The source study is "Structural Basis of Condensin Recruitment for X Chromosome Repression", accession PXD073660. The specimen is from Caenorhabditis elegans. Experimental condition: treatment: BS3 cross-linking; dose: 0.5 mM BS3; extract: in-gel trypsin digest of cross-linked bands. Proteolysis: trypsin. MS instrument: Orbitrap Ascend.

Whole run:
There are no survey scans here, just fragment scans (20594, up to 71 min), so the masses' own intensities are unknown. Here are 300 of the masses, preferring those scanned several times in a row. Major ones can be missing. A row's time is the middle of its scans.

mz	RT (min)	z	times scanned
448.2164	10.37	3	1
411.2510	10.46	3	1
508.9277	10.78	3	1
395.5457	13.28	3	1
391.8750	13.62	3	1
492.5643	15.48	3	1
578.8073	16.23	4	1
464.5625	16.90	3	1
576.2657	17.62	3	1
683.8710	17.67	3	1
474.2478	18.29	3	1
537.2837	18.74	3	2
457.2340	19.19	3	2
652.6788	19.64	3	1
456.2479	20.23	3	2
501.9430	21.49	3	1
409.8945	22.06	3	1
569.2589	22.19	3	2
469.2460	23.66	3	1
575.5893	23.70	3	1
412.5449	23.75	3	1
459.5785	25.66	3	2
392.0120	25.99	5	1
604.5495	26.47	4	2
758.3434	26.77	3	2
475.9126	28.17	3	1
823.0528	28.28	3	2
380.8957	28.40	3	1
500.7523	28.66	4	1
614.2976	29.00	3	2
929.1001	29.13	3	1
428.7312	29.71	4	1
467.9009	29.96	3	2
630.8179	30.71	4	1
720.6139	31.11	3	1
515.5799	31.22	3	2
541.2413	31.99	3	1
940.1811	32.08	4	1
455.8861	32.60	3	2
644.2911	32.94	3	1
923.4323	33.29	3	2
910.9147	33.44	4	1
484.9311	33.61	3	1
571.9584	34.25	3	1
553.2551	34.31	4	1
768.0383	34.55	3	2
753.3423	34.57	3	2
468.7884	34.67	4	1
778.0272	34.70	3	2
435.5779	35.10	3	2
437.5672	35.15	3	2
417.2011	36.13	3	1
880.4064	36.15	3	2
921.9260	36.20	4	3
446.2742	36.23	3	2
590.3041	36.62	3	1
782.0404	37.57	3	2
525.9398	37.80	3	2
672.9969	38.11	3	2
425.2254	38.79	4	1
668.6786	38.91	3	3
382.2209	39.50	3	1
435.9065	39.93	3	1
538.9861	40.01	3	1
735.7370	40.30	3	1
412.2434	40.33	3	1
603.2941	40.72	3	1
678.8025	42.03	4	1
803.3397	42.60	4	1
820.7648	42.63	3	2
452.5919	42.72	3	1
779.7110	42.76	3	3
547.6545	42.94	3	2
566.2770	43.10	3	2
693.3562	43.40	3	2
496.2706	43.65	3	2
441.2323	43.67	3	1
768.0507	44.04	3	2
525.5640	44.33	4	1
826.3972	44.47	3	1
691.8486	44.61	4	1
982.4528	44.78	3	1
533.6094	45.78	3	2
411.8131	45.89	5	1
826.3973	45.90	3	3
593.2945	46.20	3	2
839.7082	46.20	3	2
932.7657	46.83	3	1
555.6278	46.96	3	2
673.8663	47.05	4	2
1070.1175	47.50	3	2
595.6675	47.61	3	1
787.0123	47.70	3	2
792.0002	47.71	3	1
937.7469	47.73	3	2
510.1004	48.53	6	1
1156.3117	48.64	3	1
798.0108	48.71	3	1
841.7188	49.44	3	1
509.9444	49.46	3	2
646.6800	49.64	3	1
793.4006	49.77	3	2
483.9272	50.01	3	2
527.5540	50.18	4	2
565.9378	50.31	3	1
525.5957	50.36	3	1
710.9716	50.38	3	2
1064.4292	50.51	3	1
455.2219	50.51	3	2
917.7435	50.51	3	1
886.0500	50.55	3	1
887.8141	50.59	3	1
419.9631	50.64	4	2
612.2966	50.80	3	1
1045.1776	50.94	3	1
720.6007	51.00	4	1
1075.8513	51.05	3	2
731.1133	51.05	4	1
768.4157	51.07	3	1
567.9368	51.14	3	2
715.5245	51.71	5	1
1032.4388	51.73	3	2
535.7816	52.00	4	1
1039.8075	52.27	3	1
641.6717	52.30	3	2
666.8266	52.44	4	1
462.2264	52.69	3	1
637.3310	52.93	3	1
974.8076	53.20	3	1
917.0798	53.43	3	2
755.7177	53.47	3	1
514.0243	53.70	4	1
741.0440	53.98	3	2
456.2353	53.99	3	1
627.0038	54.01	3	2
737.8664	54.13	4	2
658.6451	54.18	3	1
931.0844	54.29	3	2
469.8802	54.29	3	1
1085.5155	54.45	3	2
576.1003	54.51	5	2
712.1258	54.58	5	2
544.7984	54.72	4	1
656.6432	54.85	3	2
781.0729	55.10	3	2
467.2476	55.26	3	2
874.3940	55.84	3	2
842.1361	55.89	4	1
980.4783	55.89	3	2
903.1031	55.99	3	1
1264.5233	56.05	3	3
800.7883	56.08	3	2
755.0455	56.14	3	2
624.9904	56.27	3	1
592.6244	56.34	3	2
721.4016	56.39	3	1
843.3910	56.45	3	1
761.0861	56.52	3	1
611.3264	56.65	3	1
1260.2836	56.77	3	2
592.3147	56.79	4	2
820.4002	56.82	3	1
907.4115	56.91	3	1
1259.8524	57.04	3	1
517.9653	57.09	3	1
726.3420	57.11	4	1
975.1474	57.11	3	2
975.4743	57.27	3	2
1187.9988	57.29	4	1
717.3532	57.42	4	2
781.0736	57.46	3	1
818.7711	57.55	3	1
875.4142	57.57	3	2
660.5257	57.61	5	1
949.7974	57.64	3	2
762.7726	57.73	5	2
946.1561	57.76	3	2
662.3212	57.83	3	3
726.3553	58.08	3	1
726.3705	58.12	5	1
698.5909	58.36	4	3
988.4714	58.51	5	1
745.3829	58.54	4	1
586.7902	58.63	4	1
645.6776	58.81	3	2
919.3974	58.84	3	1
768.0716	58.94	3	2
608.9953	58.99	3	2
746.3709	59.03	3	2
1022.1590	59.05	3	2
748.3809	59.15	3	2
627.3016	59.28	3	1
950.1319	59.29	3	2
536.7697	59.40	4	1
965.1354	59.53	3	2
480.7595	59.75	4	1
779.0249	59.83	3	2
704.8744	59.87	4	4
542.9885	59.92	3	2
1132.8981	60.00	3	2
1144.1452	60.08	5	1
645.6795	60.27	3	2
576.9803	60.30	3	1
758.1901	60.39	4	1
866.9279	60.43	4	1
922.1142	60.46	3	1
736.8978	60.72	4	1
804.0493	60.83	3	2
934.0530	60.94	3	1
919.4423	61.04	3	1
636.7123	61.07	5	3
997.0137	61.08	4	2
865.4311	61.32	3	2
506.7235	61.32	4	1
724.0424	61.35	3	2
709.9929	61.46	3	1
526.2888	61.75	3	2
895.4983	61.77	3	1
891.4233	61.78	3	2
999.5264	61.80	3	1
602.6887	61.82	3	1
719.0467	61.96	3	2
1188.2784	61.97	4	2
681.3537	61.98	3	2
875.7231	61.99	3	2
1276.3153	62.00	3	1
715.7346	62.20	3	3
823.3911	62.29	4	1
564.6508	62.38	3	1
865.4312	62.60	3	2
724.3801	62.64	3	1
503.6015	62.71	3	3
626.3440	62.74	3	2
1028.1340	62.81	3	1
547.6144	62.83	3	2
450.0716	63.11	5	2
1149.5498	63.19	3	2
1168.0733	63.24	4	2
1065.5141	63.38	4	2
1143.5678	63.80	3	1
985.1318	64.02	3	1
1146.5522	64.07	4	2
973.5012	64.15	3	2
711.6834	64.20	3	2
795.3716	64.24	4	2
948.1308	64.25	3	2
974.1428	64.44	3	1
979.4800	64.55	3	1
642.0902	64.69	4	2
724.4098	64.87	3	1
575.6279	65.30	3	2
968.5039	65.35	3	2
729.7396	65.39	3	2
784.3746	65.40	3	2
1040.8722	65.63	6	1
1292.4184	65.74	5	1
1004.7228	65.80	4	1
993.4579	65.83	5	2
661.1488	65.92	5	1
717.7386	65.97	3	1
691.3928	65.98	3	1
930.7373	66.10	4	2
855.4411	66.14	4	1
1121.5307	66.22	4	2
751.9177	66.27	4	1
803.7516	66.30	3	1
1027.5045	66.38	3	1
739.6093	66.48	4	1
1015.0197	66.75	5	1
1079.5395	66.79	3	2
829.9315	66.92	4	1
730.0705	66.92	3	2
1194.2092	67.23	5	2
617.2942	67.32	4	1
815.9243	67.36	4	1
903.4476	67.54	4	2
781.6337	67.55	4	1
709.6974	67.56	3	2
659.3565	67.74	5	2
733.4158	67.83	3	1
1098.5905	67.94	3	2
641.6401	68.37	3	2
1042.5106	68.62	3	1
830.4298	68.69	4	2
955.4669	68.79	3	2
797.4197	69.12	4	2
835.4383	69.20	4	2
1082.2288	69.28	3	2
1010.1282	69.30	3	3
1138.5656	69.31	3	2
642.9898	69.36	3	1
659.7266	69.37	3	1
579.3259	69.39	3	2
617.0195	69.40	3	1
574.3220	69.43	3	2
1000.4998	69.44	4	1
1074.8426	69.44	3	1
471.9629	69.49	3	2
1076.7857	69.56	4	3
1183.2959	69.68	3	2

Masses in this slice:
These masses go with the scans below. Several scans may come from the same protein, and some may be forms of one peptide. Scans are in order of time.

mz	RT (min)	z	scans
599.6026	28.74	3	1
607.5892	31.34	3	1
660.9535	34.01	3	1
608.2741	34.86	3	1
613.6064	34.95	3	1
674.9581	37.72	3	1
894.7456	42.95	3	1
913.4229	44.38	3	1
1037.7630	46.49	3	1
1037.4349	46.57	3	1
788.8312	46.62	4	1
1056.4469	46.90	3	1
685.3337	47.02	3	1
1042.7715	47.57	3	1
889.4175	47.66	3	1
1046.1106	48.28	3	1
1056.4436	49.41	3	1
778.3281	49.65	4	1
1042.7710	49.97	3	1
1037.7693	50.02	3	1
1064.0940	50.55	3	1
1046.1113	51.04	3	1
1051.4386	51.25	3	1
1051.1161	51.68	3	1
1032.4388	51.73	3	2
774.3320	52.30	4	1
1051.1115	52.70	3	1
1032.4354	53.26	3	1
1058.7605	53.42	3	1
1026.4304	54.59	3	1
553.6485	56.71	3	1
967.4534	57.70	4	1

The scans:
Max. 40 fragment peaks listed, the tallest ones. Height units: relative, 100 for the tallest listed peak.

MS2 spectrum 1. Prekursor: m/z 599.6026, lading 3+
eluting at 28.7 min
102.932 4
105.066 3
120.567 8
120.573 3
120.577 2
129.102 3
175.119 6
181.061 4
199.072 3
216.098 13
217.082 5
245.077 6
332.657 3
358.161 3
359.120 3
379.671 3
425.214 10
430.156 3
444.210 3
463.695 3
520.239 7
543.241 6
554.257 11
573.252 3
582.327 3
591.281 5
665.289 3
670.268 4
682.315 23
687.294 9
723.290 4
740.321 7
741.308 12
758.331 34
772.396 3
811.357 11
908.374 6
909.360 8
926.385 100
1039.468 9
Marked peaks:
175.119,y1 +R
425.214,y3 +SY
554.257,y4 +E
682.315,y5 +Q
811.357,y6 +E
926.385,y7 +D
463.695,y7²⁺
1039.468,y8 +I
520.239,y8²⁺
216.098,b2 +SQ
444.210,b4 +LD
573.252,b5 +E
687.294,b6 +N
758.331,b7 +A
665.289,y5-NH3
332.657,y5-H2O²⁺
908.374,y7-H2O
909.360,y7-NH3
199.072,b2-NH3
670.268,b6-NH3
740.321,b7-H2O
741.308,b7-NH3
217.082,internal ES
245.077,internal DE
358.161,internal LDE
359.120,internal DEN
430.156,internal DENA
Interpretation: SQLDENAIDEQESYR
How sure: 99%
From: Condensin complex subunit dpy-26 (dpy-26, G5EGE9)

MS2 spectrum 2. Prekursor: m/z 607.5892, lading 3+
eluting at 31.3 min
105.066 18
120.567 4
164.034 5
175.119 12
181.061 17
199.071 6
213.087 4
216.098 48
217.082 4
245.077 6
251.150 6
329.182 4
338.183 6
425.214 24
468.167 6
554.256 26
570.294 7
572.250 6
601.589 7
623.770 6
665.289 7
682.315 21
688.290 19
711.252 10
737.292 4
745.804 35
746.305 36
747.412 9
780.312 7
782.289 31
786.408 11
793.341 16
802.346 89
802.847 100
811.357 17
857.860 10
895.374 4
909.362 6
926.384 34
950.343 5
Against scan 1, the neutral mass is about 23.96 Da heavier. The peaks in common include that scan's b2, y1, y3, y4, y5, y6 and y7. Moved by the same mass: that scan's b4 to 468.167, b6 to 711.252, b7 to 782.289.
Marked peaks:
175.119,y1 +R
338.183,y2 +Y
425.214,y3 +S
554.256,y4 +E
682.315,y5 +Q
811.357,y6 +E
926.384,y7 +D
216.098,b2 +SQ
329.182,b3 +L
468.167,b4 +D(+23.96)
711.252,b6 +EN
782.289,b7 +A
895.374,b8 +I
665.289,y5-NH3
793.341,y6-H2O
909.362,y7-NH3
199.071,b2-NH3
601.589,precursor-H2O³⁺
217.082,internal ES
245.077,internal DE
Interpretation: SQLDENAIDEQESYR with an aluminium ion in place of three protons (+23.958 Da) (unlocalised)
How sure: 90%
From: Condensin complex subunit dpy-26 (dpy-26, G5EGE9)

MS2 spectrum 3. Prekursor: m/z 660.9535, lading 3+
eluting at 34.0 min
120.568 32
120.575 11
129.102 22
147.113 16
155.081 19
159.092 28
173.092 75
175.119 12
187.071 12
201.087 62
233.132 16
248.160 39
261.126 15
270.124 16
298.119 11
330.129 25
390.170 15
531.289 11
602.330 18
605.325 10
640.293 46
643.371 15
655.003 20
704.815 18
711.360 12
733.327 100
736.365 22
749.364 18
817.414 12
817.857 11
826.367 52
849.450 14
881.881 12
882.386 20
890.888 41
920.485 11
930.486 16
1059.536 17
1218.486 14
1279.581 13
Marked peaks:
147.113,y1 +K
248.160,y2 +T
605.325,y5 +KND
736.365,y6 +M
849.450,y7 +I
920.485,y8 +A
1279.581,y11 +DDE
640.293,y11²⁺
704.815,y12²⁺ +E
733.327,y13²⁺ +G
826.367,y14²⁺ +W
890.888,y15²⁺ +E
201.087,b2 +AE
330.129,b3 +E
129.102,y1-H2O
817.857,y14-NH3²⁺
881.881,y15-H2O²⁺
173.092,a2
187.071,internal GE
159.092,imm(W)
882.386,y15-H2O²⁺ M+1
Interpretation: AEEWGEDDEAIMKNDTK
How sure: 99%
From: Condensin complex subunit dpy-26 (dpy-26, G5EGE9)

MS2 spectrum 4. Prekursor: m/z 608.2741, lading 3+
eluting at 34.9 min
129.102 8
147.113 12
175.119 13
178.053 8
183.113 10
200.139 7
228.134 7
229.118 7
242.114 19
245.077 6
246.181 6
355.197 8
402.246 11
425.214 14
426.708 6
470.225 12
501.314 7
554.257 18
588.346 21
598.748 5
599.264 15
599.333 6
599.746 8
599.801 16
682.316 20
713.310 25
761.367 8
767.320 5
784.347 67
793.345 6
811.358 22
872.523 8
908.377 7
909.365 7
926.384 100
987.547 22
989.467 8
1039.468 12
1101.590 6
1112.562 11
Relative to scan 1, the neutral mass is about 26.01 Da heavier. Shared peaks include that scan's y1, y3, y4, y5, y6, y7 and y8. Shifted by that mass: that scan's b2 to 242.114, b4 to 470.225, b5 to 599.264, b6 to 713.310, b7 to 784.347.
Marked peaks:
175.119,y1 +R
425.214,y3 +SY
554.257,y4 +E
682.316,y5 +Q
811.358,y6 +E
926.384,y7 +D
1039.468,y8 +I
242.114,b2 +(+26.02)-SQ
355.197,b3 +L
470.225,b4 +D
599.264,b5 +E
713.310,b6 +N
784.347,b7 +A
793.345,y6-H2O
908.377,y7-H2O
909.365,y7-NH3
767.320,b7-NH3
229.118,internal LD
245.077,internal DE
Interpretation: (+26.02)-SQLDENAIDEQESYR
How sure: 85%
From: Condensin complex subunit dpy-26 (dpy-26, G5EGE9)

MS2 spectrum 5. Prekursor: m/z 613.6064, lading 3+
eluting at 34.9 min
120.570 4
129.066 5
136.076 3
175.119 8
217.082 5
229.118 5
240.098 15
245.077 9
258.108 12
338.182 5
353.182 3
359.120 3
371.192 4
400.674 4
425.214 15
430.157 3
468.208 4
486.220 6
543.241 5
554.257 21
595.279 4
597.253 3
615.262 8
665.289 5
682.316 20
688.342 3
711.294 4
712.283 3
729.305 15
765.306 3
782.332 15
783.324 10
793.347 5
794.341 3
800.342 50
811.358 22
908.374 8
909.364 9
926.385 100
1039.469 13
Compared with scan 1, this peptide measures about 42.01 Da heavier. The peaks in common include scan 1's y1, y3, y4, y5, y6, y7 and y8. Shifted by that mass: that scan's b2 to 258.108, b4 to 486.220, b5 to 615.262, b6 to 729.305, b7 to 800.342.
Marked peaks:
175.119,y1 +R
338.182,y2 +Y
425.214,y3 +S
554.257,y4 +E
682.316,y5 +Q
811.358,y6 +E
926.385,y7 +D
1039.469,y8 +I
258.108,b2 +(+42.01)-SQ
371.192,b3 +L
486.220,b4 +D
615.262,b5 +E
729.305,b6 +N
800.342,b7 +A
665.289,y5-NH3
793.347,y6-H2O
908.374,y7-H2O
909.364,y7-NH3
240.098,b2-H2O
353.182,b3-H2O
468.208,b4-H2O
597.253,b5-H2O
711.294,b6-H2O
712.283,b6-NH3
782.332,b7-H2O
217.082,internal ES
229.118,internal LD
245.077,internal DE
359.120,internal DEN
430.157,internal DENA
136.076,imm(Y)
Interpretation: (+42.01)-SQLDENAIDEQESYR
How sure: 85%
From: Condensin complex subunit dpy-26 (dpy-26, G5EGE9)

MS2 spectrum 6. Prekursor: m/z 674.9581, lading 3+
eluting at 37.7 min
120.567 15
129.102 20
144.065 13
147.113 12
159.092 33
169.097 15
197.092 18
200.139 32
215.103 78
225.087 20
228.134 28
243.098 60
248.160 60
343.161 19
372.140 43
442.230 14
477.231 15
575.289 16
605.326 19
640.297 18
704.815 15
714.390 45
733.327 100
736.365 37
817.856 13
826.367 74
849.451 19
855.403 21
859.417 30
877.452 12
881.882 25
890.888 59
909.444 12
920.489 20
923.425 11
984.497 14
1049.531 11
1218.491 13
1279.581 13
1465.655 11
Compared with scan 3, the neutral mass is about 42.01 Da heavier. The peaks in common include that scan's y7, y8, y11, y11²⁺, y12²⁺, y13²⁺, y14²⁺ and y15²⁺. Moved by the same mass: that scan's b2 to 243.098, b3 to 372.140.
Marked peaks:
147.113,y1 +K
248.160,y2 +T
477.231,y4 +ND
605.326,y5 +K
736.365,y6 +M
849.451,y7 +I
920.489,y8 +A
1049.531,y9 +E
1279.581,y11 +DD
640.297,y11²⁺
704.815,y12²⁺ +E
1465.655,y13 +G
733.327,y13²⁺
826.367,y14²⁺ +W
890.888,y15²⁺ +E
243.098,b2 +(+42.01)-AE
372.140,b3 +E
129.102,y1-H2O
817.856,y14-NH3²⁺
881.882,y15-H2O²⁺
225.087,b2-H2O
215.103,a2
159.092,imm(W)
Interpretation: (+42.01)-AEEWGEDDEAIMKNDTK
How sure: 80%
From: Condensin complex subunit dpy-26 (dpy-26, G5EGE9), if the peptide is right

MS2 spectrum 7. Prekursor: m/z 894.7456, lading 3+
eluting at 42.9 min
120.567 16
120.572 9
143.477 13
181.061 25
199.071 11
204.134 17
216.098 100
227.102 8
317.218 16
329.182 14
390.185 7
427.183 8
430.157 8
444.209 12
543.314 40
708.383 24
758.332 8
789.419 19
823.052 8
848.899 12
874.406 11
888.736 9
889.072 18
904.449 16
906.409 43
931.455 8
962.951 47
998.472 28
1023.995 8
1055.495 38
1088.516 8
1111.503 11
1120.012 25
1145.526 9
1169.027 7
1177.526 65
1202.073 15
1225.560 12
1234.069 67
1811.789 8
Against scan 1, this peptide measures about 885.43 Da heavier. Shared peaks include scan 1's b2, b4 and b7. Moved by the same mass, divided by the ion's charge: scan 1's y7²⁺ to 906.409 (y15²⁺ here), y8²⁺ to 962.951 (y16²⁺ here).
Marked peaks:
204.134,y2 +GK
317.218,y3 +I
543.314,y5 +PE
789.419,y7 +M(+15.99)V
904.449,y8 +N(+0.98)
848.899,y14²⁺
906.409,y15²⁺ +D
962.951,y16²⁺ +I
998.472,y17²⁺ +A
1055.495,y18²⁺ +N
1120.012,y19²⁺ +E
1177.526,y20²⁺ +D
1234.069,y21²⁺ +L
823.052,y21³⁺
216.098,b2 +SQ
329.182,b3 +L
444.209,b4 +D
758.332,b7 +ENA
874.406,y15-CH4SO²⁺
1111.503,y19-NH3²⁺
1145.526,y20-CH4SO²⁺
1202.073,y21-CH4SO²⁺
1225.560,y21-NH3²⁺
199.071,b2-NH3
427.183,b4-NH3
888.736,precursor-H2O³⁺
889.072,precursor-NH3³⁺
227.102,internal PE
430.157,internal DENA
Interpretation: SQLDENAIDEQESYRN(+0.98)M(+15.99)VPEIGK
How sure: 95%
From: Condensin complex subunit dpy-26 (dpy-26, G5EGE9)

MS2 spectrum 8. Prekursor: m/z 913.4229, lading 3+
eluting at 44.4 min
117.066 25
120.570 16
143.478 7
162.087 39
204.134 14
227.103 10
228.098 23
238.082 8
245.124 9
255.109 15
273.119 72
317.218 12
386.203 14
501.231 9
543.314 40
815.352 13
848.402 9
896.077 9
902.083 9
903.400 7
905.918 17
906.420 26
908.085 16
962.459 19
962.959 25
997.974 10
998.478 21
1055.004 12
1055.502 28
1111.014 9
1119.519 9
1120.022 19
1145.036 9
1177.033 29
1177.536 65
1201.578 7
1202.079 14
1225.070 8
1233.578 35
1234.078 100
Compared with scan 7, this peptide measures about 56.03 Da heavier. Shared peaks include that scan's y2, y3 and y5.
Marked peaks:
204.134,y2 +GK
317.218,y3 +I
543.314,y5 +PE
848.402,y14²⁺
905.918,y15²⁺ +D
962.459,y16²⁺ +I
997.974,y17²⁺ +A
1055.004,y18²⁺ +N
1119.519,y19²⁺ +E
1177.033,y20²⁺ +D
1233.578,y21²⁺ +L
273.119,b2 +(+57.02)-SQ
386.203,b3 +L
501.231,b4 +D
815.352,b7 +ENA
1111.014,y19-NH3²⁺
1145.036,y20-CH4SO²⁺
1201.578,y21-CH4SO²⁺
1225.070,y21-NH3²⁺
255.109,b2-H2O
117.066,a1
245.124,a2
227.103,internal PE
906.420,y15²⁺ M+1
962.959,y16²⁺ M+1
998.478,y17²⁺ M+1
1055.502,y18²⁺ M+1
1120.022,y19²⁺ M+1
1177.536,y20²⁺ M+1
1202.079,y21-CH4SO²⁺ M+1
1234.078,y21²⁺ M+1
Interpretation: (+57.02)-SQLDENAIDEQESYRNM(+15.99)VPEIGK
How sure: 70%
From: Condensin complex subunit dpy-26 (dpy-26, G5EGE9), if the peptide is right

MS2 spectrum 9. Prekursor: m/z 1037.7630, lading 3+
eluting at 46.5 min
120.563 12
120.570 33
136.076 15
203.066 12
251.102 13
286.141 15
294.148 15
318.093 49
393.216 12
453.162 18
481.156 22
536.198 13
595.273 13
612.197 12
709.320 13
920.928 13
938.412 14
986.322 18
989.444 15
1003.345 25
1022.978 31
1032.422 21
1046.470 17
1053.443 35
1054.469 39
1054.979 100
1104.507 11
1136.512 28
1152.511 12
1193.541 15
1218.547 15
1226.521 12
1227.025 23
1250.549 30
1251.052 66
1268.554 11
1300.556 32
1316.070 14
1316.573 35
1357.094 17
Marked peaks:
294.148,y2 +M(+15.99)K
393.216,y3 +V
595.273,y5 +SD
938.412,y8 +DEV
1053.443,y9 +N(+0.98)
1152.511,y10 +V
1054.979,y19²⁺
1136.512,y20²⁺ +Y
1250.549,y22²⁺ +NN
1316.070,y23²⁺ +M
203.066,b2 +SD
318.093,b3 +D
481.156,b4 +Y
612.197,b5 +M
1003.345,b8 +NNY
989.444,y9-CH4SO
1022.978,y19-CH4SO²⁺
1046.470,y19-NH3²⁺
1104.507,y20-CH4SO²⁺
1218.547,y22-CH4SO²⁺
986.322,b8-NH3
453.162,a4
136.076,imm(Y)
1251.052,y22²⁺ M+1
1316.573,y23²⁺ M+1
Interpretation: SDDYMNNYPGDRPADFTVN(+0.98)DEVSDVM(+15.99)K
How sure: 98%
From: Condensin complex subunit dpy-26 (dpy-26, G5EGE9)

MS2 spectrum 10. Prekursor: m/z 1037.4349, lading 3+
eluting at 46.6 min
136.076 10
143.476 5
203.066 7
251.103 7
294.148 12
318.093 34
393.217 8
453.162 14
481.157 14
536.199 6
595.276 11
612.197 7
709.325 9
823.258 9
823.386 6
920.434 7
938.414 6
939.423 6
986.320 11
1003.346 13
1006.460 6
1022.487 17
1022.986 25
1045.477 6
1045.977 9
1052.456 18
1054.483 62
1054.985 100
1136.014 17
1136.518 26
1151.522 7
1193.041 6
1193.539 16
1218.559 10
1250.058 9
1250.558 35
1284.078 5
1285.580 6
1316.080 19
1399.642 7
Relative to scan 9, the neutral mass is about 0.98 Da lighter. Shared peaks include scan 9's b3, b4, b5, b8, y2, y3, y5 and y8. Moved by the same mass, divided by the ion's charge: scan 9's y9 to 1052.456, y10 to 1151.522, y19²⁺ to 1054.483, y20²⁺ to 1136.014, y22²⁺ to 1250.058.
Marked peaks:
294.148,y2 +M(+15.99)K
393.217,y3 +V
595.276,y5 +SD
823.386,y7 +EV
938.414,y8 +D
1052.456,y9 +N
1151.522,y10 +V
1399.642,y12 +FT
1054.483,y19²⁺
1136.014,y20²⁺ +Y
1193.041,y21²⁺ +N
1250.058,y22²⁺ +N
203.066,b2 +SD
318.093,b3 +D
481.157,b4 +Y
612.197,b5 +M
1003.346,b8 +NNY
1022.487,y19-CH4SO²⁺
1045.477,y19-H2O²⁺
1045.977,y19-NH3²⁺
823.258,b7-NH3
986.320,b8-NH3
453.162,a4
136.076,imm(Y)
939.423,y8 M+1
1022.986,y19-CH4SO²⁺ M+1
1054.985,y19²⁺ M+1
1136.518,y20²⁺ M+1
1193.539,y21²⁺ M+1
Interpretation: SDDYMNNYPGDRPADFTVNDEVSDVM(+15.99)K
How sure: 99%
From: Condensin complex subunit dpy-26 (dpy-26, G5EGE9)

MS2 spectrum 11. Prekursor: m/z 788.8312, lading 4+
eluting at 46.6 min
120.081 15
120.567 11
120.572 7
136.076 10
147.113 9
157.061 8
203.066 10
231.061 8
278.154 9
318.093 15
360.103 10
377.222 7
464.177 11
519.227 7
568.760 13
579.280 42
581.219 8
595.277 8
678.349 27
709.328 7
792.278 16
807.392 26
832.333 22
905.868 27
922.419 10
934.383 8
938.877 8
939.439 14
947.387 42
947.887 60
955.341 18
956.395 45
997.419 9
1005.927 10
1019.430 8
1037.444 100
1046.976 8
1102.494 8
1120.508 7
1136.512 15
Marked peaks: nothing assigned
Interpretation: unassigned

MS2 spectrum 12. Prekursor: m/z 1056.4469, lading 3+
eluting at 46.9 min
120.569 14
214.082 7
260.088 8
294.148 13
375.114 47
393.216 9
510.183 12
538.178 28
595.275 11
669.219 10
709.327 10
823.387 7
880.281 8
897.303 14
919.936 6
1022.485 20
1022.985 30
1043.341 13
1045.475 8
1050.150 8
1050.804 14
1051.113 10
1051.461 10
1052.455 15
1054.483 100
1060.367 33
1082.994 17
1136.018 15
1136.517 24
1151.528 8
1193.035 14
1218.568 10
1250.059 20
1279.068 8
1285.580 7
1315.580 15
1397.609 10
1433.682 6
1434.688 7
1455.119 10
Against scan 10, the neutral mass is about 57.04 Da heavier. Shared peaks include that scan's y5, y7, y9, y10, y19²⁺, y20²⁺, y21²⁺ and y22²⁺. Moved by the same mass: scan 10's b5 to 669.219, b8 to 1060.367.
Marked peaks:
294.148,y2 +M(+15.99)K
393.216,y3 +V
595.275,y5 +SD
823.387,y7 +EV
1052.455,y9 +ND
1151.528,y10 +V
919.936,y16²⁺
1054.483,y19²⁺ +PGD
1136.018,y20²⁺ +Y
1193.035,y21²⁺ +N
1250.059,y22²⁺ +N
1315.580,y23²⁺ +M
260.088,b2 +(+57.02)-SD
375.114,b3 +D
538.178,b4 +Y
669.219,b5 +M
897.303,b7 +NN
1060.367,b8 +Y
1022.485,y19-CH4SO²⁺
1045.475,y19-H2O²⁺
880.281,b7-NH3
1043.341,b8-NH3
510.183,a4
1022.985,y19-CH4SO²⁺ M+1
1136.517,y20²⁺ M+1
Interpretation: (+57.02)-SDDYMNNYPGDRPADFTVNDEVSDVM(+15.99)K
How sure: 60%
Other candidates: SD(+57.02)DYMNNYPGDRPADFTVNDEVSDVM(+15.99)K 10%
The peaks do not settle the modification site.
From: Condensin complex subunit dpy-26 (dpy-26, G5EGE9), if the peptide is right

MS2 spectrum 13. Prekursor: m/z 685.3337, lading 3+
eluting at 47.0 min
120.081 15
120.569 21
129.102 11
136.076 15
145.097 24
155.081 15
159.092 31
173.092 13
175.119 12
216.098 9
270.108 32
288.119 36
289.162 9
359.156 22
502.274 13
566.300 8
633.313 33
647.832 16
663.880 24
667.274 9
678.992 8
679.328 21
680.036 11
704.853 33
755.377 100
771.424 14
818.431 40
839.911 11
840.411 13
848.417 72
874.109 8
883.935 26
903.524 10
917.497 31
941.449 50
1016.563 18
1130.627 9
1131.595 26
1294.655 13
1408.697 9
Marked peaks:
175.119,y1 +R
289.162,y2 +N
502.274,y4 +NV
633.313,y5 +M
818.431,y6 +K(+57.02)
917.497,y7 +V
1016.563,y8 +V
1131.595,y9 +D
566.300,y9²⁺
1294.655,y10 +Y
647.832,y10²⁺
1408.697,y11 +N
704.853,y11²⁺
755.377,y12²⁺ +T
848.417,y13²⁺ +W
883.935,y14²⁺ +A
941.449,y15²⁺ +D
173.092,b2 +AT
288.119,b3 +D
359.156,b4 +A
839.911,y13-NH3²⁺
155.081,b2-H2O
270.108,b3-H2O
145.097,a2
679.328,precursor-H2O³⁺
216.098,internal TN
136.076,imm(Y)
159.092,imm(W)
840.411,y13-NH3²⁺ M+1
Interpretation: ATDAWTNYDVVK(+57.02)MNVNR
How sure: 90%
From: Condensin complex subunit dpy-26 (dpy-26, G5EGE9)

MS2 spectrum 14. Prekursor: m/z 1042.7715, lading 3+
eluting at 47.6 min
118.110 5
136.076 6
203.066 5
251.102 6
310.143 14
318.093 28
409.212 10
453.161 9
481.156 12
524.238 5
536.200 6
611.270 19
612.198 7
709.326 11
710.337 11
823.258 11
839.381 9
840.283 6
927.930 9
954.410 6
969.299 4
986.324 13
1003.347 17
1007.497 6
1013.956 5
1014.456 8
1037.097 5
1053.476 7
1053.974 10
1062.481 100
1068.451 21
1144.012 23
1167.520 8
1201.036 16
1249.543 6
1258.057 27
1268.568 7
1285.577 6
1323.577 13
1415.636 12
Compared with scan 10, this peptide measures about 16.01 Da heavier. The peaks in common include that scan's b2, b3, b4, b5 and b8. Shifted by that mass: that scan's y7 to 839.381, y8 to 954.410, y9 to 1068.451, y10 to 1167.520, y12 to 1415.636.
Marked peaks:
310.143,y2 +M(+31.99)K
409.212,y3 +V
524.238,y4 +D
611.270,y5 +S
710.337,y6 +V
839.381,y7 +E
954.410,y8 +D
1068.451,y9 +N
1167.520,y10 +V
1268.568,y11 +T
1415.636,y12 +F
927.930,y16²⁺
1013.956,y18²⁺ +GD
1062.481,y19²⁺ +P
1144.012,y20²⁺ +Y
1201.036,y21²⁺ +N
1258.057,y22²⁺ +N
1323.577,y23²⁺ +M
203.066,b2 +SD
318.093,b3 +D
481.156,b4 +Y
612.198,b5 +M
840.283,b7 +NN
1003.347,b8 +Y
1053.476,y19-H2O²⁺
1053.974,y19-NH3²⁺
1249.543,y22-NH3²⁺
823.258,b7-NH3
986.324,b8-NH3
453.161,a4
1037.097,precursor-NH3³⁺
136.076,imm(Y)
1014.456,y18²⁺ M+1
Interpretation: SDDYMNNYPGDRPADFTVNDEVSDVM(+31.99)K
How sure: 90%
From: Condensin complex subunit dpy-26 (dpy-26, G5EGE9)

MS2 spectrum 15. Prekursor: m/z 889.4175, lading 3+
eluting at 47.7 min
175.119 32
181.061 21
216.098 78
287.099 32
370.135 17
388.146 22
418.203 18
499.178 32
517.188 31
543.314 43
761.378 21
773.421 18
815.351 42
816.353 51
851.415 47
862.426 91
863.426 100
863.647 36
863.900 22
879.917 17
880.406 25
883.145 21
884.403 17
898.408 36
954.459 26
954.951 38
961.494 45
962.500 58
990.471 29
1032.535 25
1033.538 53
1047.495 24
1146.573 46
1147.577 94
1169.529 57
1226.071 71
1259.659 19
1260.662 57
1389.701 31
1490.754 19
Compared with scan 7, the neutral mass is about 15.98 Da lighter. The peaks in common include that scan's b2 and y5. Shifted by that mass, divided by the ion's charge: scan 7's y7 to 773.421, y15²⁺ to 898.408, y16²⁺ to 954.951, y17²⁺ to 990.471, y18²⁺ to 1047.495.
Marked peaks:
543.314,y5
773.421,y7 +MV
898.408,y15²⁺
954.951,y16²⁺ +I
990.471,y17²⁺ +A
1047.495,y18²⁺ +N
1169.529,y20²⁺ +DE
1226.071,y21²⁺ +L
216.098,b2 +SQ
Interpretation: SQLDENAIDEQESYRN(+0.98)MVPEIGK
How sure: 70%
Other candidates: SQLDENAIDEQ(+0.98)ESYRNMVPEIGK 20%
The peaks do not settle the modification site.
From: Condensin complex subunit dpy-26 (dpy-26, G5EGE9)

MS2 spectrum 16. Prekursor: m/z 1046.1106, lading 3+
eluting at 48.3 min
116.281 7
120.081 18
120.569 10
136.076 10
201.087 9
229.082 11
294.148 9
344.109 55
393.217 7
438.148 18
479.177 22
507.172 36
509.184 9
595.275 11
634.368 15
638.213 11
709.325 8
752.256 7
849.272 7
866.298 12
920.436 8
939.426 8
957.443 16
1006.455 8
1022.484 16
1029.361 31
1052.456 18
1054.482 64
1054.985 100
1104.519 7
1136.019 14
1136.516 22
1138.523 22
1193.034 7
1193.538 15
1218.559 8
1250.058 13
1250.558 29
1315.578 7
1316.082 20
Marked peaks:
294.148,y2 +M(+15.99)K
393.217,y3 +V
595.275,y5 +SD
1052.456,y9
1054.482,y19²⁺
1136.019,y20²⁺ +Y
1193.034,y21²⁺ +N
1250.058,y22²⁺ +N
1315.578,y23²⁺ +M
229.082,b2 +(+26.02)-SD
344.109,b3 +D
507.172,b4 +Y
638.213,b5 +M
752.256,b6 +N
866.298,b7 +N
1029.361,b8 +Y
1022.484,y19-CH4SO²⁺
849.272,b7-NH3
201.087,a2
479.177,a4
120.081,imm(F)
136.076,imm(Y)
1054.985,y19²⁺ M+1
1136.516,y20²⁺ M+1
1193.538,y21²⁺ M+1
1250.558,y22²⁺ M+1
1316.082,y23²⁺ M+1
Interpretation: (+26.02)-SDDYMNNYPGDRPADFTVNDEVSDVM(+15.99)K
How sure: 40%
From: Condensin complex subunit dpy-26 (dpy-26, G5EGE9), if the peptide is right

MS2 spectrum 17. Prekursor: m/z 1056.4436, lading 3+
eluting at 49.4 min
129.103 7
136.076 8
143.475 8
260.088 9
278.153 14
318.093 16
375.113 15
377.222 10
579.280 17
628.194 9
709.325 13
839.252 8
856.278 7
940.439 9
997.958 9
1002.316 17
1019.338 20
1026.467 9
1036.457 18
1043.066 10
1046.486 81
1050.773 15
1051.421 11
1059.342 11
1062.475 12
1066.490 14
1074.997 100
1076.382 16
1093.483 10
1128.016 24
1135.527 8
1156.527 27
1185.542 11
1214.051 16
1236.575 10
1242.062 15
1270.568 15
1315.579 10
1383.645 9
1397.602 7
Marked peaks:
278.153,y2 +MK
377.222,y3 +V
579.280,y5 +SD
1036.457,y9
1135.527,y10 +V
1236.575,y11 +T
1383.645,y12 +F
940.439,y16²⁺
997.958,y17²⁺ +D
1026.467,y18²⁺ +G
1074.997,y19²⁺ +P
1156.527,y20²⁺ +Y
1270.568,y22²⁺ +NN
318.093,b3 +SDD
628.194,b5 +YM(+15.99)
856.278,b7 +NN
1019.338,b8 +Y
129.103,y1-H2O
1066.490,y19-NH3²⁺
839.252,b7-NH3
1002.316,b8-NH3
1050.773,precursor-NH3³⁺
136.076,imm(Y)
Interpretation: SDDYM(+15.99)NNYPGDRPAD(+57.02)FTVNDEVSDVMK
How sure: 60%
Other candidates: SDDYM(+15.99)NNYPGD(+57.02)RPADFTVNDEVSDVMK 10%
The peaks do not settle the modification site.
From: Condensin complex subunit dpy-26 (dpy-26, G5EGE9), if the peptide is right

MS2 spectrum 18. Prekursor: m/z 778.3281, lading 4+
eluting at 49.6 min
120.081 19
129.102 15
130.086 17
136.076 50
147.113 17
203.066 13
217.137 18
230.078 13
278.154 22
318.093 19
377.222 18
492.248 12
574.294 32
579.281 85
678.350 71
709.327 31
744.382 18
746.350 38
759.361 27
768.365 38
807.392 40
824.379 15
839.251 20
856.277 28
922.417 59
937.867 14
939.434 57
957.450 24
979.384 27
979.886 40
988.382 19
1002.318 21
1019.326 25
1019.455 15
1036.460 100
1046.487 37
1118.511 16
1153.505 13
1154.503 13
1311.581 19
Marked peaks:
147.113,y1 +K
278.154,y2 +M
377.222,y3 +V
492.248,y4 +D
579.281,y5 +S
678.350,y6 +V
807.392,y7 +E
922.417,y8 +D
1036.460,y9 +N
1046.487,y19²⁺
203.066,b2 +SD
318.093,b3 +D
856.277,b7
937.867,b16²⁺
988.382,b17²⁺ +T
129.102,y1-H2O
130.086,y1-NH3
1118.511,y10-NH3
839.251,b7-NH3
1002.318,b8-NH3
979.384,b17-H2O²⁺
979.886,b17-NH3²⁺
230.078,internal ND
120.081,imm(F)
136.076,imm(Y)
Interpretation: SDDYM(+15.99)NNYPGDRPADFTVNDEVSDVMK
How sure: 99%
From: Condensin complex subunit dpy-26 (dpy-26, G5EGE9)

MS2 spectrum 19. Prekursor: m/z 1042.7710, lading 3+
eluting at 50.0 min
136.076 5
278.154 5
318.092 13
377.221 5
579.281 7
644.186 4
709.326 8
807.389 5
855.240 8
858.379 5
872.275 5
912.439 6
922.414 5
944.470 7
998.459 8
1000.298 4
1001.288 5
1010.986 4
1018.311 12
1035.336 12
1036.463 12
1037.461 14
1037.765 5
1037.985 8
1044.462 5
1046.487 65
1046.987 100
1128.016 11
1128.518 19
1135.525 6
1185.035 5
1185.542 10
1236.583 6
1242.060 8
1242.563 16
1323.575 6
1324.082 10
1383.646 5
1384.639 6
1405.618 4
Against scan 18, the neutral mass is about 16.01 Da heavier. The peaks in common include that scan's b3, y2, y3, y5, y7, y8, y9 and y19²⁺. Moved by the same mass: that scan's b7 to 872.275.
Marked peaks:
278.154,y2 +MK
377.221,y3 +V
579.281,y5 +SD
807.389,y7 +EV
922.414,y8 +D
1036.463,y9 +N
1135.525,y10 +V
1236.583,y11 +T
1383.646,y12 +F
1046.487,y19²⁺
1128.016,y20²⁺ +Y
1185.035,y21²⁺ +N
1242.060,y22²⁺ +N
1323.575,y23²⁺ +M(+31.99)
318.092,b3 +SDD
644.186,b5 +YM(+31.99)
872.275,b7 +NN
1035.336,b8 +Y
855.240,b7-NH3
1018.311,b8-NH3
136.076,imm(Y)
1037.461,y9 M+1
1046.987,y19²⁺ M+1
1128.518,y20²⁺ M+1
1185.542,y21²⁺ M+1
1242.563,y22²⁺ M+1
1324.082,y23²⁺ M+1
1384.639,y12 M+1
Interpretation: SDDYM(+31.99)NNYPGDRPADFTVNDEVSDVMK
How sure: 90%
From: Condensin complex subunit dpy-26 (dpy-26, G5EGE9)

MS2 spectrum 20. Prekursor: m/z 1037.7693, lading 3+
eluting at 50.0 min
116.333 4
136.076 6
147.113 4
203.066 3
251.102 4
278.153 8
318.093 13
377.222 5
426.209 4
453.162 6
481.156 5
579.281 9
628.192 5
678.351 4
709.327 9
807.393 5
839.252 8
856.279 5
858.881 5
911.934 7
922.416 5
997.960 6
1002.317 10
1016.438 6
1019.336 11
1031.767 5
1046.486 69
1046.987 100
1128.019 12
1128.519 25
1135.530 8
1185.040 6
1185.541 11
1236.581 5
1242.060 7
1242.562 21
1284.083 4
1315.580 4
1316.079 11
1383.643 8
Marked peaks:
147.113,y1 +K
278.153,y2 +M
377.222,y3 +V
579.281,y5 +SD
678.351,y6 +V
807.393,y7 +E
922.416,y8 +D
1135.530,y10 +VN
1236.581,y11 +T
1383.643,y12 +F
911.934,y16²⁺
997.960,y18²⁺ +GD
1046.486,y19²⁺ +P
1128.019,y20²⁺ +Y
1185.040,y21²⁺ +N
1242.060,y22²⁺ +N
1315.580,y23²⁺ +M(+15.99)
203.066,b2 +SD
318.093,b3 +D
481.156,b4 +Y
628.192,b5 +M(+15.99)
856.279,b7 +NN
1019.336,b8 +Y
839.252,b7-NH3
1002.317,b8-NH3
453.162,a4
1031.767,precursor-NH3³⁺
426.209,internal PGDR
136.076,imm(Y)
1046.987,y19²⁺ M+1
1128.519,y20²⁺ M+1
1185.541,y21²⁺ M+1
1242.562,y22²⁺ M+1
1316.079,y23²⁺ M+1
Interpretation: SDDYM(+15.99)NNYPGDRPADFTVNDEVSDVMK selected as M+1
How sure: 90%
From: Condensin complex subunit dpy-26 (dpy-26, G5EGE9)

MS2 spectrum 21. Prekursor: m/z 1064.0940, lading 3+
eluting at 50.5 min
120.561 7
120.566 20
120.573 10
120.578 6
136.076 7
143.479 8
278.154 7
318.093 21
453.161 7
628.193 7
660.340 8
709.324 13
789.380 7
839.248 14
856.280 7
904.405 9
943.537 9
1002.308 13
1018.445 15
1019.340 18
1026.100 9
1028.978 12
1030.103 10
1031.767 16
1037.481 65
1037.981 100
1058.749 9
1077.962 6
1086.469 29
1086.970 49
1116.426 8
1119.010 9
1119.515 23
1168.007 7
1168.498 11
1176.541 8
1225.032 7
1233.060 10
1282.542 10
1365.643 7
Compared with scan 18, the neutral mass is about 79.98 Da heavier. Shared peaks include that scan's b3, b7 and y2. Shifted by that mass, divided by the ion's charge: that scan's y9 to 1116.426, y19²⁺ to 1086.469.
Marked peaks:
278.154,y2 +MK
1116.426,y9
1086.469,y19²⁺
1168.007,y20²⁺ +Y
1225.032,y21²⁺ +N
318.093,b3 +SDD
628.193,b5 +YM(+15.99)
856.280,b7 +NN
1019.340,b8 +Y
660.340,y6-H3PO4
789.380,y7-H3PO4
904.405,y8-H3PO4
1018.445,y9-H3PO4
1365.643,y12-H3PO4
1037.481,y19-H3PO4²⁺
1077.962,y19-NH3²⁺
1119.010,y20-H3PO4²⁺
1233.060,y22-H3PO4²⁺
839.248,b7-NH3
1002.308,b8-NH3
136.076,imm(Y)
1037.981,y19-H3PO4²⁺ M+1
1086.970,y19²⁺ M+1
1119.515,y20-H3PO4²⁺ M+1
Interpretation: SDDYM(+15.99)NNYPGDRPADFTVNDEVS(+79.97)DVMK
How sure: 85%
From: Condensin complex subunit dpy-26 (dpy-26, G5EGE9)

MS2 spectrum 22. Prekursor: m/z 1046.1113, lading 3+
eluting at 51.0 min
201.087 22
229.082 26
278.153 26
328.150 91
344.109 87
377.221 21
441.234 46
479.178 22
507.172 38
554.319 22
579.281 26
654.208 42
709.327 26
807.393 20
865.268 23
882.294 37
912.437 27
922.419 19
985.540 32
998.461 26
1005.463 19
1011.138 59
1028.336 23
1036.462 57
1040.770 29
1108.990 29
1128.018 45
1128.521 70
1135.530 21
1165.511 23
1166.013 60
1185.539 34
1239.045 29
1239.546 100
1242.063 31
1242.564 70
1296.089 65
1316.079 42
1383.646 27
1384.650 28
Relative to scan 18, the neutral mass is about 26.03 Da heavier. The peaks in common include scan 18's y2, y3, y5, y7, y8 and y9. Shifted by that mass: that scan's b7 to 882.294.
Marked peaks:
278.153,y2 +MK
377.221,y3 +V
579.281,y5 +SD
807.393,y7 +EV
922.419,y8 +D
1036.462,y9 +N
1135.530,y10 +V
1383.646,y12 +FT
1128.018,y20²⁺
1242.063,y22²⁺ +NN
229.082,b2 +(+26.02)-SD
344.109,b3 +D
507.172,b4 +Y
654.208,b5 +M(+15.99)
882.294,b7 +NN
865.268,b7-NH3
1028.336,b8-NH3
201.087,a2
479.178,a4
1128.521,y20²⁺ M+1
1242.564,y22²⁺ M+1
1384.650,y12 M+1
Interpretation: (+26.02)-SDDYM(+15.99)NNYPGDRPADFTVNDEVSDVMK
How sure: 90%
From: Condensin complex subunit dpy-26 (dpy-26, G5EGE9)

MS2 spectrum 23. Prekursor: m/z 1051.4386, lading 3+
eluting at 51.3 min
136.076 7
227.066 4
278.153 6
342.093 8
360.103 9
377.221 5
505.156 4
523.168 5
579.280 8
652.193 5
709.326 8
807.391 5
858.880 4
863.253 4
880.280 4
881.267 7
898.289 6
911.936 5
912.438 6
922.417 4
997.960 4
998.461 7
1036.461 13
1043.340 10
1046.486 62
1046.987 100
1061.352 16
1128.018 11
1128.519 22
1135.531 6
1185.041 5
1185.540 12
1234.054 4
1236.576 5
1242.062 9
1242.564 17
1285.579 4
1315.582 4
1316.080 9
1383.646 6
Against scan 18, this peptide measures about 42.01 Da heavier. The peaks in common include that scan's y2, y3, y5, y7, y8, y9 and y19²⁺. Moved by the same mass: scan 18's b3 to 360.103, b7 to 898.289.
Marked peaks:
278.153,y2 +MK
377.221,y3 +V
579.280,y5 +SD
807.391,y7 +EV
922.417,y8 +D
1036.461,y9 +N
1135.531,y10 +V
1236.576,y11 +T
1383.646,y12 +F
911.936,y16²⁺
997.960,y18²⁺ +GD
1046.486,y19²⁺ +P
1128.018,y20²⁺ +Y
1185.041,y21²⁺ +N
1242.062,y22²⁺ +N
1315.582,y23²⁺ +M(+15.99)
360.103,b3 +(+42.01)-SDD
523.168,b4 +Y
898.289,b7 +M(+15.99)NN
1061.352,b8 +Y
227.066,b2-H2O
342.093,b3-H2O
505.156,b4-H2O
652.193,b5-H2O
880.280,b7-H2O
881.267,b7-NH3
1043.340,b8-H2O
136.076,imm(Y)
912.438,y16²⁺ M+1
998.461,y18²⁺ M+1
1046.987,y19²⁺ M+1
1128.519,y20²⁺ M+1
1185.540,y21²⁺ M+1
1242.564,y22²⁺ M+1
1316.080,y23²⁺ M+1
Interpretation: (+42.01)-SDDYM(+15.99)NNYPGDRPADFTVNDEVSDVMK
How sure: 85%
From: Condensin complex subunit dpy-26 (dpy-26, G5EGE9)

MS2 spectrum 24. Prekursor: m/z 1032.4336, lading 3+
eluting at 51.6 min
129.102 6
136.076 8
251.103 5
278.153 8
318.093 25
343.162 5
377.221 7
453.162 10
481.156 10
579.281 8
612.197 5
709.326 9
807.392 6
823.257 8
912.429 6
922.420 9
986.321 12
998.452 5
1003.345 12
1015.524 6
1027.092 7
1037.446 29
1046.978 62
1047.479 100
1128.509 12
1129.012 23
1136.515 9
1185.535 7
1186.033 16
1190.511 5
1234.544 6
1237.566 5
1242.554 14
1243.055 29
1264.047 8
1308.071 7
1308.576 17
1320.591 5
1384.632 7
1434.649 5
Against scan 9, this peptide measures about 15.99 Da lighter. The peaks in common include scan 9's b3, b4, b5 and b8. Shifted by that mass: that scan's y2 to 278.153, y3 to 377.221, y5 to 579.281, y8 to 922.420, y9 to 1037.446.
Marked peaks:
278.153,y2 +MK
377.221,y3 +V
579.281,y5 +SD
807.392,y7 +EV
922.420,y8 +D
1037.446,y9 +N(+0.98)
1136.515,y10 +V
1237.566,y11 +T
1384.632,y12 +F
912.429,y16²⁺
998.452,y18²⁺ +GD
1046.978,y19²⁺ +P
1128.509,y20²⁺ +Y
1185.535,y21²⁺ +N
1242.554,y22²⁺ +N
1308.071,y23²⁺ +M
318.093,b3 +SDD
481.156,b4 +Y
612.197,b5 +M
1003.345,b8 +NNY
129.102,y1-H2O
823.257,b7-NH3
986.321,b8-NH3
453.162,a4
136.076,imm(Y)
1047.479,y19²⁺ M+1
1129.012,y20²⁺ M+1
1186.033,y21²⁺ M+1
1243.055,y22²⁺ M+1
1308.576,y23²⁺ M+1
Interpretation: SDDYMNNYPGDRPADFTVN(+0.98)DEVSDVMK
How sure: 99%
From: Condensin complex subunit dpy-26 (dpy-26, G5EGE9)

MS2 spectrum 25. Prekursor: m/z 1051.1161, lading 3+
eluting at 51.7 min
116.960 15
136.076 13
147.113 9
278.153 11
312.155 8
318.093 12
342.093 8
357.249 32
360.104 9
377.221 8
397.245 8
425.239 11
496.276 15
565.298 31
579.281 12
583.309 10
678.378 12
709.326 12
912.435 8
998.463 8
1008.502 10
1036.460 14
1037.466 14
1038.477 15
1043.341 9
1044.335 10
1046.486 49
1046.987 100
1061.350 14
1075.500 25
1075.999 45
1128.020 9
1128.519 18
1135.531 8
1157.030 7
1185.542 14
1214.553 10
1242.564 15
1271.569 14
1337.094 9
Marked peaks: nothing assigned
Interpretation: no reliable match

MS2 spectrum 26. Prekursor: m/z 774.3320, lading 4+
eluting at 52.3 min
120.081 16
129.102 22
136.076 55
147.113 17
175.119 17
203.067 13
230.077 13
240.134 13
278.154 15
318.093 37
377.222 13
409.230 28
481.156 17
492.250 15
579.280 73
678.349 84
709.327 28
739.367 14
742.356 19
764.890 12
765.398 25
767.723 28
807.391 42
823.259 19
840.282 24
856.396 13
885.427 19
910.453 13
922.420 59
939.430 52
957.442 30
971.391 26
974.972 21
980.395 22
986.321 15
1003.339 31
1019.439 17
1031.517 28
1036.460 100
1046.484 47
Relative to scan 24, this peptide measures about 0.98 Da lighter. Recurring here: scan 24's b3, b4, b8, y2, y3, y5, y7 and y8. Shifted by that mass, divided by the ion's charge: scan 24's y9 to 1036.460, y19²⁺ to 1046.484.
Marked peaks:
147.113,y1 +K
278.154,y2 +M
377.222,y3 +V
492.250,y4 +D
579.280,y5 +S
678.349,y6 +V
807.391,y7 +E
922.420,y8 +D
1036.460,y9 +N
1046.484,y19²⁺
203.067,b2 +SD
318.093,b3 +D
481.156,b4 +Y
840.282,b7 +MNN
1003.339,b8 +Y
980.395,b17²⁺
129.102,y1-H2O
1019.439,y9-NH3
823.259,b7-NH3
986.321,b8-NH3
971.391,b17-H2O²⁺
230.077,internal ND
120.081,imm(F)
136.076,imm(Y)
Interpretation: SDDYMNNYPGDRPADFTVNDEVSDVMK
How sure: 99%
From: Condensin complex subunit dpy-26 (dpy-26, G5EGE9)

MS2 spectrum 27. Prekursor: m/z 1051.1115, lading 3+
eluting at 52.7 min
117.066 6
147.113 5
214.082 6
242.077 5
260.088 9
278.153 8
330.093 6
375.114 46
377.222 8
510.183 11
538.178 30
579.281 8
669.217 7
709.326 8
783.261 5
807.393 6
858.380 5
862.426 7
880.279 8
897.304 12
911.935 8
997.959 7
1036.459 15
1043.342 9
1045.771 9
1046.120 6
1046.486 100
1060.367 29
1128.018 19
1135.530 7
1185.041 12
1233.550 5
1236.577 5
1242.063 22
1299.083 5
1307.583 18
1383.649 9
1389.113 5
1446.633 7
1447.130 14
Compared with scan 26, this peptide measures about 57.01 Da heavier. The peaks in common include scan 26's y1, y2, y3, y5, y7, y9 and y19²⁺. Shifted by that mass: that scan's b2 to 260.088, b3 to 375.114, b4 to 538.178, b7 to 897.304, b8 to 1060.367.
Marked peaks:
147.113,y1 +K
278.153,y2 +M
377.222,y3 +V
579.281,y5 +SD
807.393,y7 +EV
1036.459,y9 +ND
1135.530,y10 +V
1236.577,y11 +T
1383.649,y12 +F
911.935,y16²⁺
997.959,y18²⁺ +GD
1046.486,y19²⁺ +P
1128.018,y20²⁺ +Y
1185.041,y21²⁺ +N
1242.063,y22²⁺ +N
1307.583,y23²⁺ +M
1389.113,y24²⁺ +Y
1446.633,y25²⁺ +D
260.088,b2 +(+57.02)-SD
375.114,b3 +D
538.178,b4 +Y
669.217,b5 +M
783.261,b6 +N
897.304,b7 +N
1060.367,b8 +Y
1233.550,y22-NH3²⁺
242.077,b2-H2O
880.279,b7-NH3
1043.342,b8-NH3
117.066,a1
510.183,a4
1447.130,y25²⁺ M+1
Interpretation: (+57.02)-SDDYMNNYPGDRPADFTVNDEVSDVMK
How sure: 70%
From: Condensin complex subunit dpy-26 (dpy-26, G5EGE9), if the peptide is right

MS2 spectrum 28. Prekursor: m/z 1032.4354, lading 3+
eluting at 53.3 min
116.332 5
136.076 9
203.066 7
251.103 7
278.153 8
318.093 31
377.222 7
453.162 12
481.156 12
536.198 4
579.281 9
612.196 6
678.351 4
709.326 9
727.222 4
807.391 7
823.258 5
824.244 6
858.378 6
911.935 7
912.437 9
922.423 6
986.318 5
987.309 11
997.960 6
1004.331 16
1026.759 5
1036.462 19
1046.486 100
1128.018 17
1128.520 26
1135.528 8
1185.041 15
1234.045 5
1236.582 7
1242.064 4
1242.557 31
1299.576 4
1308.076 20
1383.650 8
The same precursor as scan 24, but 2 min later. A modification may sit on another residue here, which would move the fragments between the two sites. Recurring here: scan 24's b5, y2, y3, y5, y7, y8, y22²⁺ and y23²⁺.
Marked peaks:
278.153,y2 +MK
377.222,y3 +V
579.281,y5 +SD
678.351,y6 +V
807.391,y7 +E
922.423,y8 +D
1036.462,y9 +N
1135.528,y10 +V
1236.582,y11 +T
1383.650,y12 +F
911.935,y16²⁺
997.960,y18²⁺ +GD
1046.486,y19²⁺ +P
1128.018,y20²⁺ +Y
1185.041,y21²⁺ +N
1242.557,y22²⁺ +N(+0.98)
1308.076,y23²⁺ +M
203.066,b2 +SD
318.093,b3 +D
481.156,b4 +Y
612.196,b5 +M
727.222,b6 +N(+0.98)
1004.331,b8 +NY
1234.045,y22-NH3²⁺
823.258,b7-H2O
824.244,b7-NH3
986.318,b8-H2O
987.309,b8-NH3
453.162,a4
1026.759,precursor-NH3³⁺
136.076,imm(Y)
912.437,y16²⁺ M+1
1128.520,y20²⁺ M+1
Interpretation: SDDYMN(+0.98)NYPGDRPADFTVNDEVSDVMK
How sure: 98%
From: Condensin complex subunit dpy-26 (dpy-26, G5EGE9)

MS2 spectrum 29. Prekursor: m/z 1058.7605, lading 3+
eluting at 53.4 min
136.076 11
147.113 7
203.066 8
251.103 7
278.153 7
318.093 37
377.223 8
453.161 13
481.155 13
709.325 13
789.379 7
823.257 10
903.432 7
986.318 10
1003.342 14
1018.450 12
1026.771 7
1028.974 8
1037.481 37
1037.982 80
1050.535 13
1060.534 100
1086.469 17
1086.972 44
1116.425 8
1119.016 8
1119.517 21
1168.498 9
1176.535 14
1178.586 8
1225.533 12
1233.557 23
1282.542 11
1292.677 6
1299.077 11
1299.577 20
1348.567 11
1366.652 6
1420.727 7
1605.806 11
Against scan 21, this peptide measures about 16.00 Da lighter. Recurring here: scan 21's b3, y2, y9 and y19²⁺. Moved by the same mass: scan 21's b8 to 1003.342.
Marked peaks:
147.113,y1 +K
278.153,y2 +M
377.223,y3 +V
1116.425,y9
1086.469,y19²⁺
203.066,b2 +SD
318.093,b3 +D
481.155,b4 +Y
1003.342,b8
789.379,y7-H3PO4
1018.450,y9-H3PO4
1037.481,y19-H3PO4²⁺
1119.016,y20-H3PO4²⁺
823.257,b7-NH3
986.318,b8-NH3
453.161,a4
136.076,imm(Y)
1037.982,y19-H3PO4²⁺ M+1
Interpretation: SDDYMNNYPGDRPADFTVNDEVS(+79.97)DVMK
How sure: 85%
From: Condensin complex subunit dpy-26 (dpy-26, G5EGE9)

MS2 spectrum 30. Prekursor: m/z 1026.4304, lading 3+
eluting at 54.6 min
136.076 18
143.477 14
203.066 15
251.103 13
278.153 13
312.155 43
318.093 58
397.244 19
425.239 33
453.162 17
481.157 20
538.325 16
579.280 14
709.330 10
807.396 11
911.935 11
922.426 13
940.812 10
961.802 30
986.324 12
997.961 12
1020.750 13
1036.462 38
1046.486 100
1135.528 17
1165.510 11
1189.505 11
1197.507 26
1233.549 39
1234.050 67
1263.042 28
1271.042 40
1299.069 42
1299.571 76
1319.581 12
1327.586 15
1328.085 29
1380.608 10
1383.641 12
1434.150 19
Marked peaks:
278.153,y2 +MK
579.280,y5 +SDV
807.396,y7 +EV
922.426,y8 +D
1036.462,y9 +N
1135.528,y10 +V
1383.641,y12 +FT
911.935,y16²⁺
997.961,y18²⁺ +GD
1046.486,y19²⁺ +P
1233.549,y22²⁺ +N(-17.03)NY
1299.069,y23²⁺ +M
1380.608,y24²⁺ +Y
203.066,b2 +SD
318.093,b3 +D
481.157,b4 +Y
986.324,b8
453.162,a4
1020.750,precursor-NH3³⁺
136.076,imm(Y)
1234.050,y22²⁺ M+1
1299.571,y23²⁺ M+1
Interpretation: SDDYMN(-17.03)NYPGDRPADFTVNDEVSDVMK
How sure: 35%
Other candidates: SDDYMNN(-17.03)YPGDRPADFTVNDEVSDVMK 35%
The peaks do not settle the modification site.
From: Condensin complex subunit dpy-26 (dpy-26, G5EGE9), if the peptide is right

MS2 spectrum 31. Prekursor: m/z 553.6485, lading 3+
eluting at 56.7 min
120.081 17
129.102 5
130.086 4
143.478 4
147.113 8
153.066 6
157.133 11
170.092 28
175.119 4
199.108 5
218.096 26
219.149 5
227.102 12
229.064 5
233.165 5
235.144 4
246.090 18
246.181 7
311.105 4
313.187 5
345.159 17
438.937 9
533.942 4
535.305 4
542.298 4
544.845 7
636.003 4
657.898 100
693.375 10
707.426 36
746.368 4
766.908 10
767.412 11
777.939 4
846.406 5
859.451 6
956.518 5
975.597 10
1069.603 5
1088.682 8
Marked peaks:
147.113,y1 +K
246.181,y2 +V
975.597,y8
1088.682,y9 +I
544.845,y9²⁺
657.898,y11²⁺ +PE
707.426,y12²⁺ +V
246.090,b2 +NM
345.159,b3 +V
129.102,y1-H2O
130.086,y1-NH3
229.064,b2-NH3
218.096,a2
199.108,internal PE-CO
227.102,internal PE
120.081,imm(F)
Interpretation: NMVPEIGK(+57.02)NLFLVK
How sure: 35%
From: Condensin complex subunit dpy-26 (dpy-26, G5EGE9), if the peptide is right

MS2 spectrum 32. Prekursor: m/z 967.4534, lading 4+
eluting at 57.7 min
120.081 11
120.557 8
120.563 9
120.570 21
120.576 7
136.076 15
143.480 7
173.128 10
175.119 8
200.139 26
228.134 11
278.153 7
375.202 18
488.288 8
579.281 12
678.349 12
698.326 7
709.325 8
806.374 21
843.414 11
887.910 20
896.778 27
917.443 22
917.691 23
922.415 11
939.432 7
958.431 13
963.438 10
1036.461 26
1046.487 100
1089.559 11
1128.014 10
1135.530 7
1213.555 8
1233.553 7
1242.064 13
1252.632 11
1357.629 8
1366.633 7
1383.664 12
Marked peaks:
278.153,y2 +MK
579.281,y5 +SDV
678.349,y6 +V
922.415,y8 +DE
1036.461,y9 +N
1135.530,y10 +V
1046.487,y19²⁺
1128.014,y20²⁺ +Y
1242.064,y22²⁺ +NN
228.134,b2 +NL
375.202,b3 +F
488.288,b4 +L
1366.633,b23²⁺
1357.629,b23-H2O²⁺
200.139,a2
120.081,imm(F)
136.076,imm(Y)
Interpretation: NLFLVK(+42.05)SDDYM(+15.99)NNYPGDRPADFTVNDEVSDVMK
How sure: 35%
From: Condensin complex subunit dpy-26 (dpy-26, G5EGE9), if the peptide is right

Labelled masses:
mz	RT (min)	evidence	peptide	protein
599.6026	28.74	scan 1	SQLDENAIDEQESYR	dpy-26
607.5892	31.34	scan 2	SQLDENAIDEQESYR with an aluminium ion in place of three protons (+23.958 Da) (unlocalised)	dpy-26
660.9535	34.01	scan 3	AEEWGEDDEAIMKNDTK	dpy-26
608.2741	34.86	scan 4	(+26.02)-SQLDENAIDEQESYR	dpy-26
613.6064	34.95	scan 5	(+42.01)-SQLDENAIDEQESYR	dpy-26
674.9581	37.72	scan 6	(+42.01)-AEEWGEDDEAIMKNDTK (uncertain)	dpy-26, if the peptide is right
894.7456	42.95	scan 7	SQLDENAIDEQESYRN(+0.98)M(+15.99)VPEIGK	dpy-26
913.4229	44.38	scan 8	(+57.02)-SQLDENAIDEQESYRNM(+15.99)VPEIGK (uncertain)	dpy-26, if the peptide is right
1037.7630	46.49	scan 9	SDDYMNNYPGDRPADFTVN(+0.98)DEVSDVM(+15.99)K	dpy-26
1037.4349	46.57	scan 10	SDDYMNNYPGDRPADFTVNDEVSDVM(+15.99)K	dpy-26
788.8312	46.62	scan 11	unknown	-
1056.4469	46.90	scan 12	(+57.02)-SDDYMNNYPGDRPADFTVNDEVSDVM(+15.99)K (uncertain)	dpy-26, if the peptide is right
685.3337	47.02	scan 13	ATDAWTNYDVVK(+57.02)MNVNR	dpy-26
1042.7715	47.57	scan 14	SDDYMNNYPGDRPADFTVNDEVSDVM(+31.99)K	dpy-26
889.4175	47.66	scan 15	SQLDENAIDEQESYRN(+0.98)MVPEIGK (site uncertain)	dpy-26
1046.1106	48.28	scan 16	(+26.02)-SDDYMNNYPGDRPADFTVNDEVSDVM(+15.99)K (only a guess)	dpy-26, if the peptide is right
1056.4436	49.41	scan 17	SDDYM(+15.99)NNYPGDRPAD(+57.02)FTVNDEVSDVMK (uncertain)	dpy-26, if the peptide is right
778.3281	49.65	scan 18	SDDYM(+15.99)NNYPGDRPADFTVNDEVSDVMK	dpy-26
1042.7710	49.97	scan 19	SDDYM(+31.99)NNYPGDRPADFTVNDEVSDVMK	dpy-26
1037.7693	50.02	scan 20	SDDYM(+15.99)NNYPGDRPADFTVNDEVSDVMK selected as M+1	dpy-26
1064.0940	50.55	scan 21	SDDYM(+15.99)NNYPGDRPADFTVNDEVS(+79.97)DVMK	dpy-26
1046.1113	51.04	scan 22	(+26.02)-SDDYM(+15.99)NNYPGDRPADFTVNDEVSDVMK	dpy-26
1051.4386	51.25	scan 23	(+42.01)-SDDYM(+15.99)NNYPGDRPADFTVNDEVSDVMK	dpy-26
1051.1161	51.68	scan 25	unknown	-
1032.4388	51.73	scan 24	SDDYMNNYPGDRPADFTVN(+0.98)DEVSDVMK	dpy-26
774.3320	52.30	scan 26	SDDYMNNYPGDRPADFTVNDEVSDVMK	dpy-26
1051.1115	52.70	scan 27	(+57.02)-SDDYMNNYPGDRPADFTVNDEVSDVMK (uncertain)	dpy-26, if the peptide is right
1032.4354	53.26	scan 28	SDDYMN(+0.98)NYPGDRPADFTVNDEVSDVMK	dpy-26
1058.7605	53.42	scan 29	SDDYMNNYPGDRPADFTVNDEVS(+79.97)DVMK	dpy-26
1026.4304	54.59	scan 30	SDDYMN(-17.03)NYPGDRPADFTVNDEVSDVMK (only a guess)	dpy-26, if the peptide is right
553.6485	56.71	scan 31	NMVPEIGK(+57.02)NLFLVK (only a guess)	dpy-26, if the peptide is right
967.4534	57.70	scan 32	NLFLVK(+42.05)SDDYM(+15.99)NNYPGDRPADFTVNDEVSDVMK (only a guess)	dpy-26, if the peptide is right

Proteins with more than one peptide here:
- Scans 1, 2, 3, 4, 5, 7, 9, 10, 13, 14, 15, 18, 19, 20, 21, 22, 23, 24, 26, 28 and 29: 5 peptides of Condensin complex subunit dpy-26 (dpy-26, G5EGE9). These scans cover residues 505-521, 534-550, 554-576 and 583-609 of its 1263 residues. Scans 6, 8, 12, 16, 17, 27, 30, 31 and 32 may belong here too.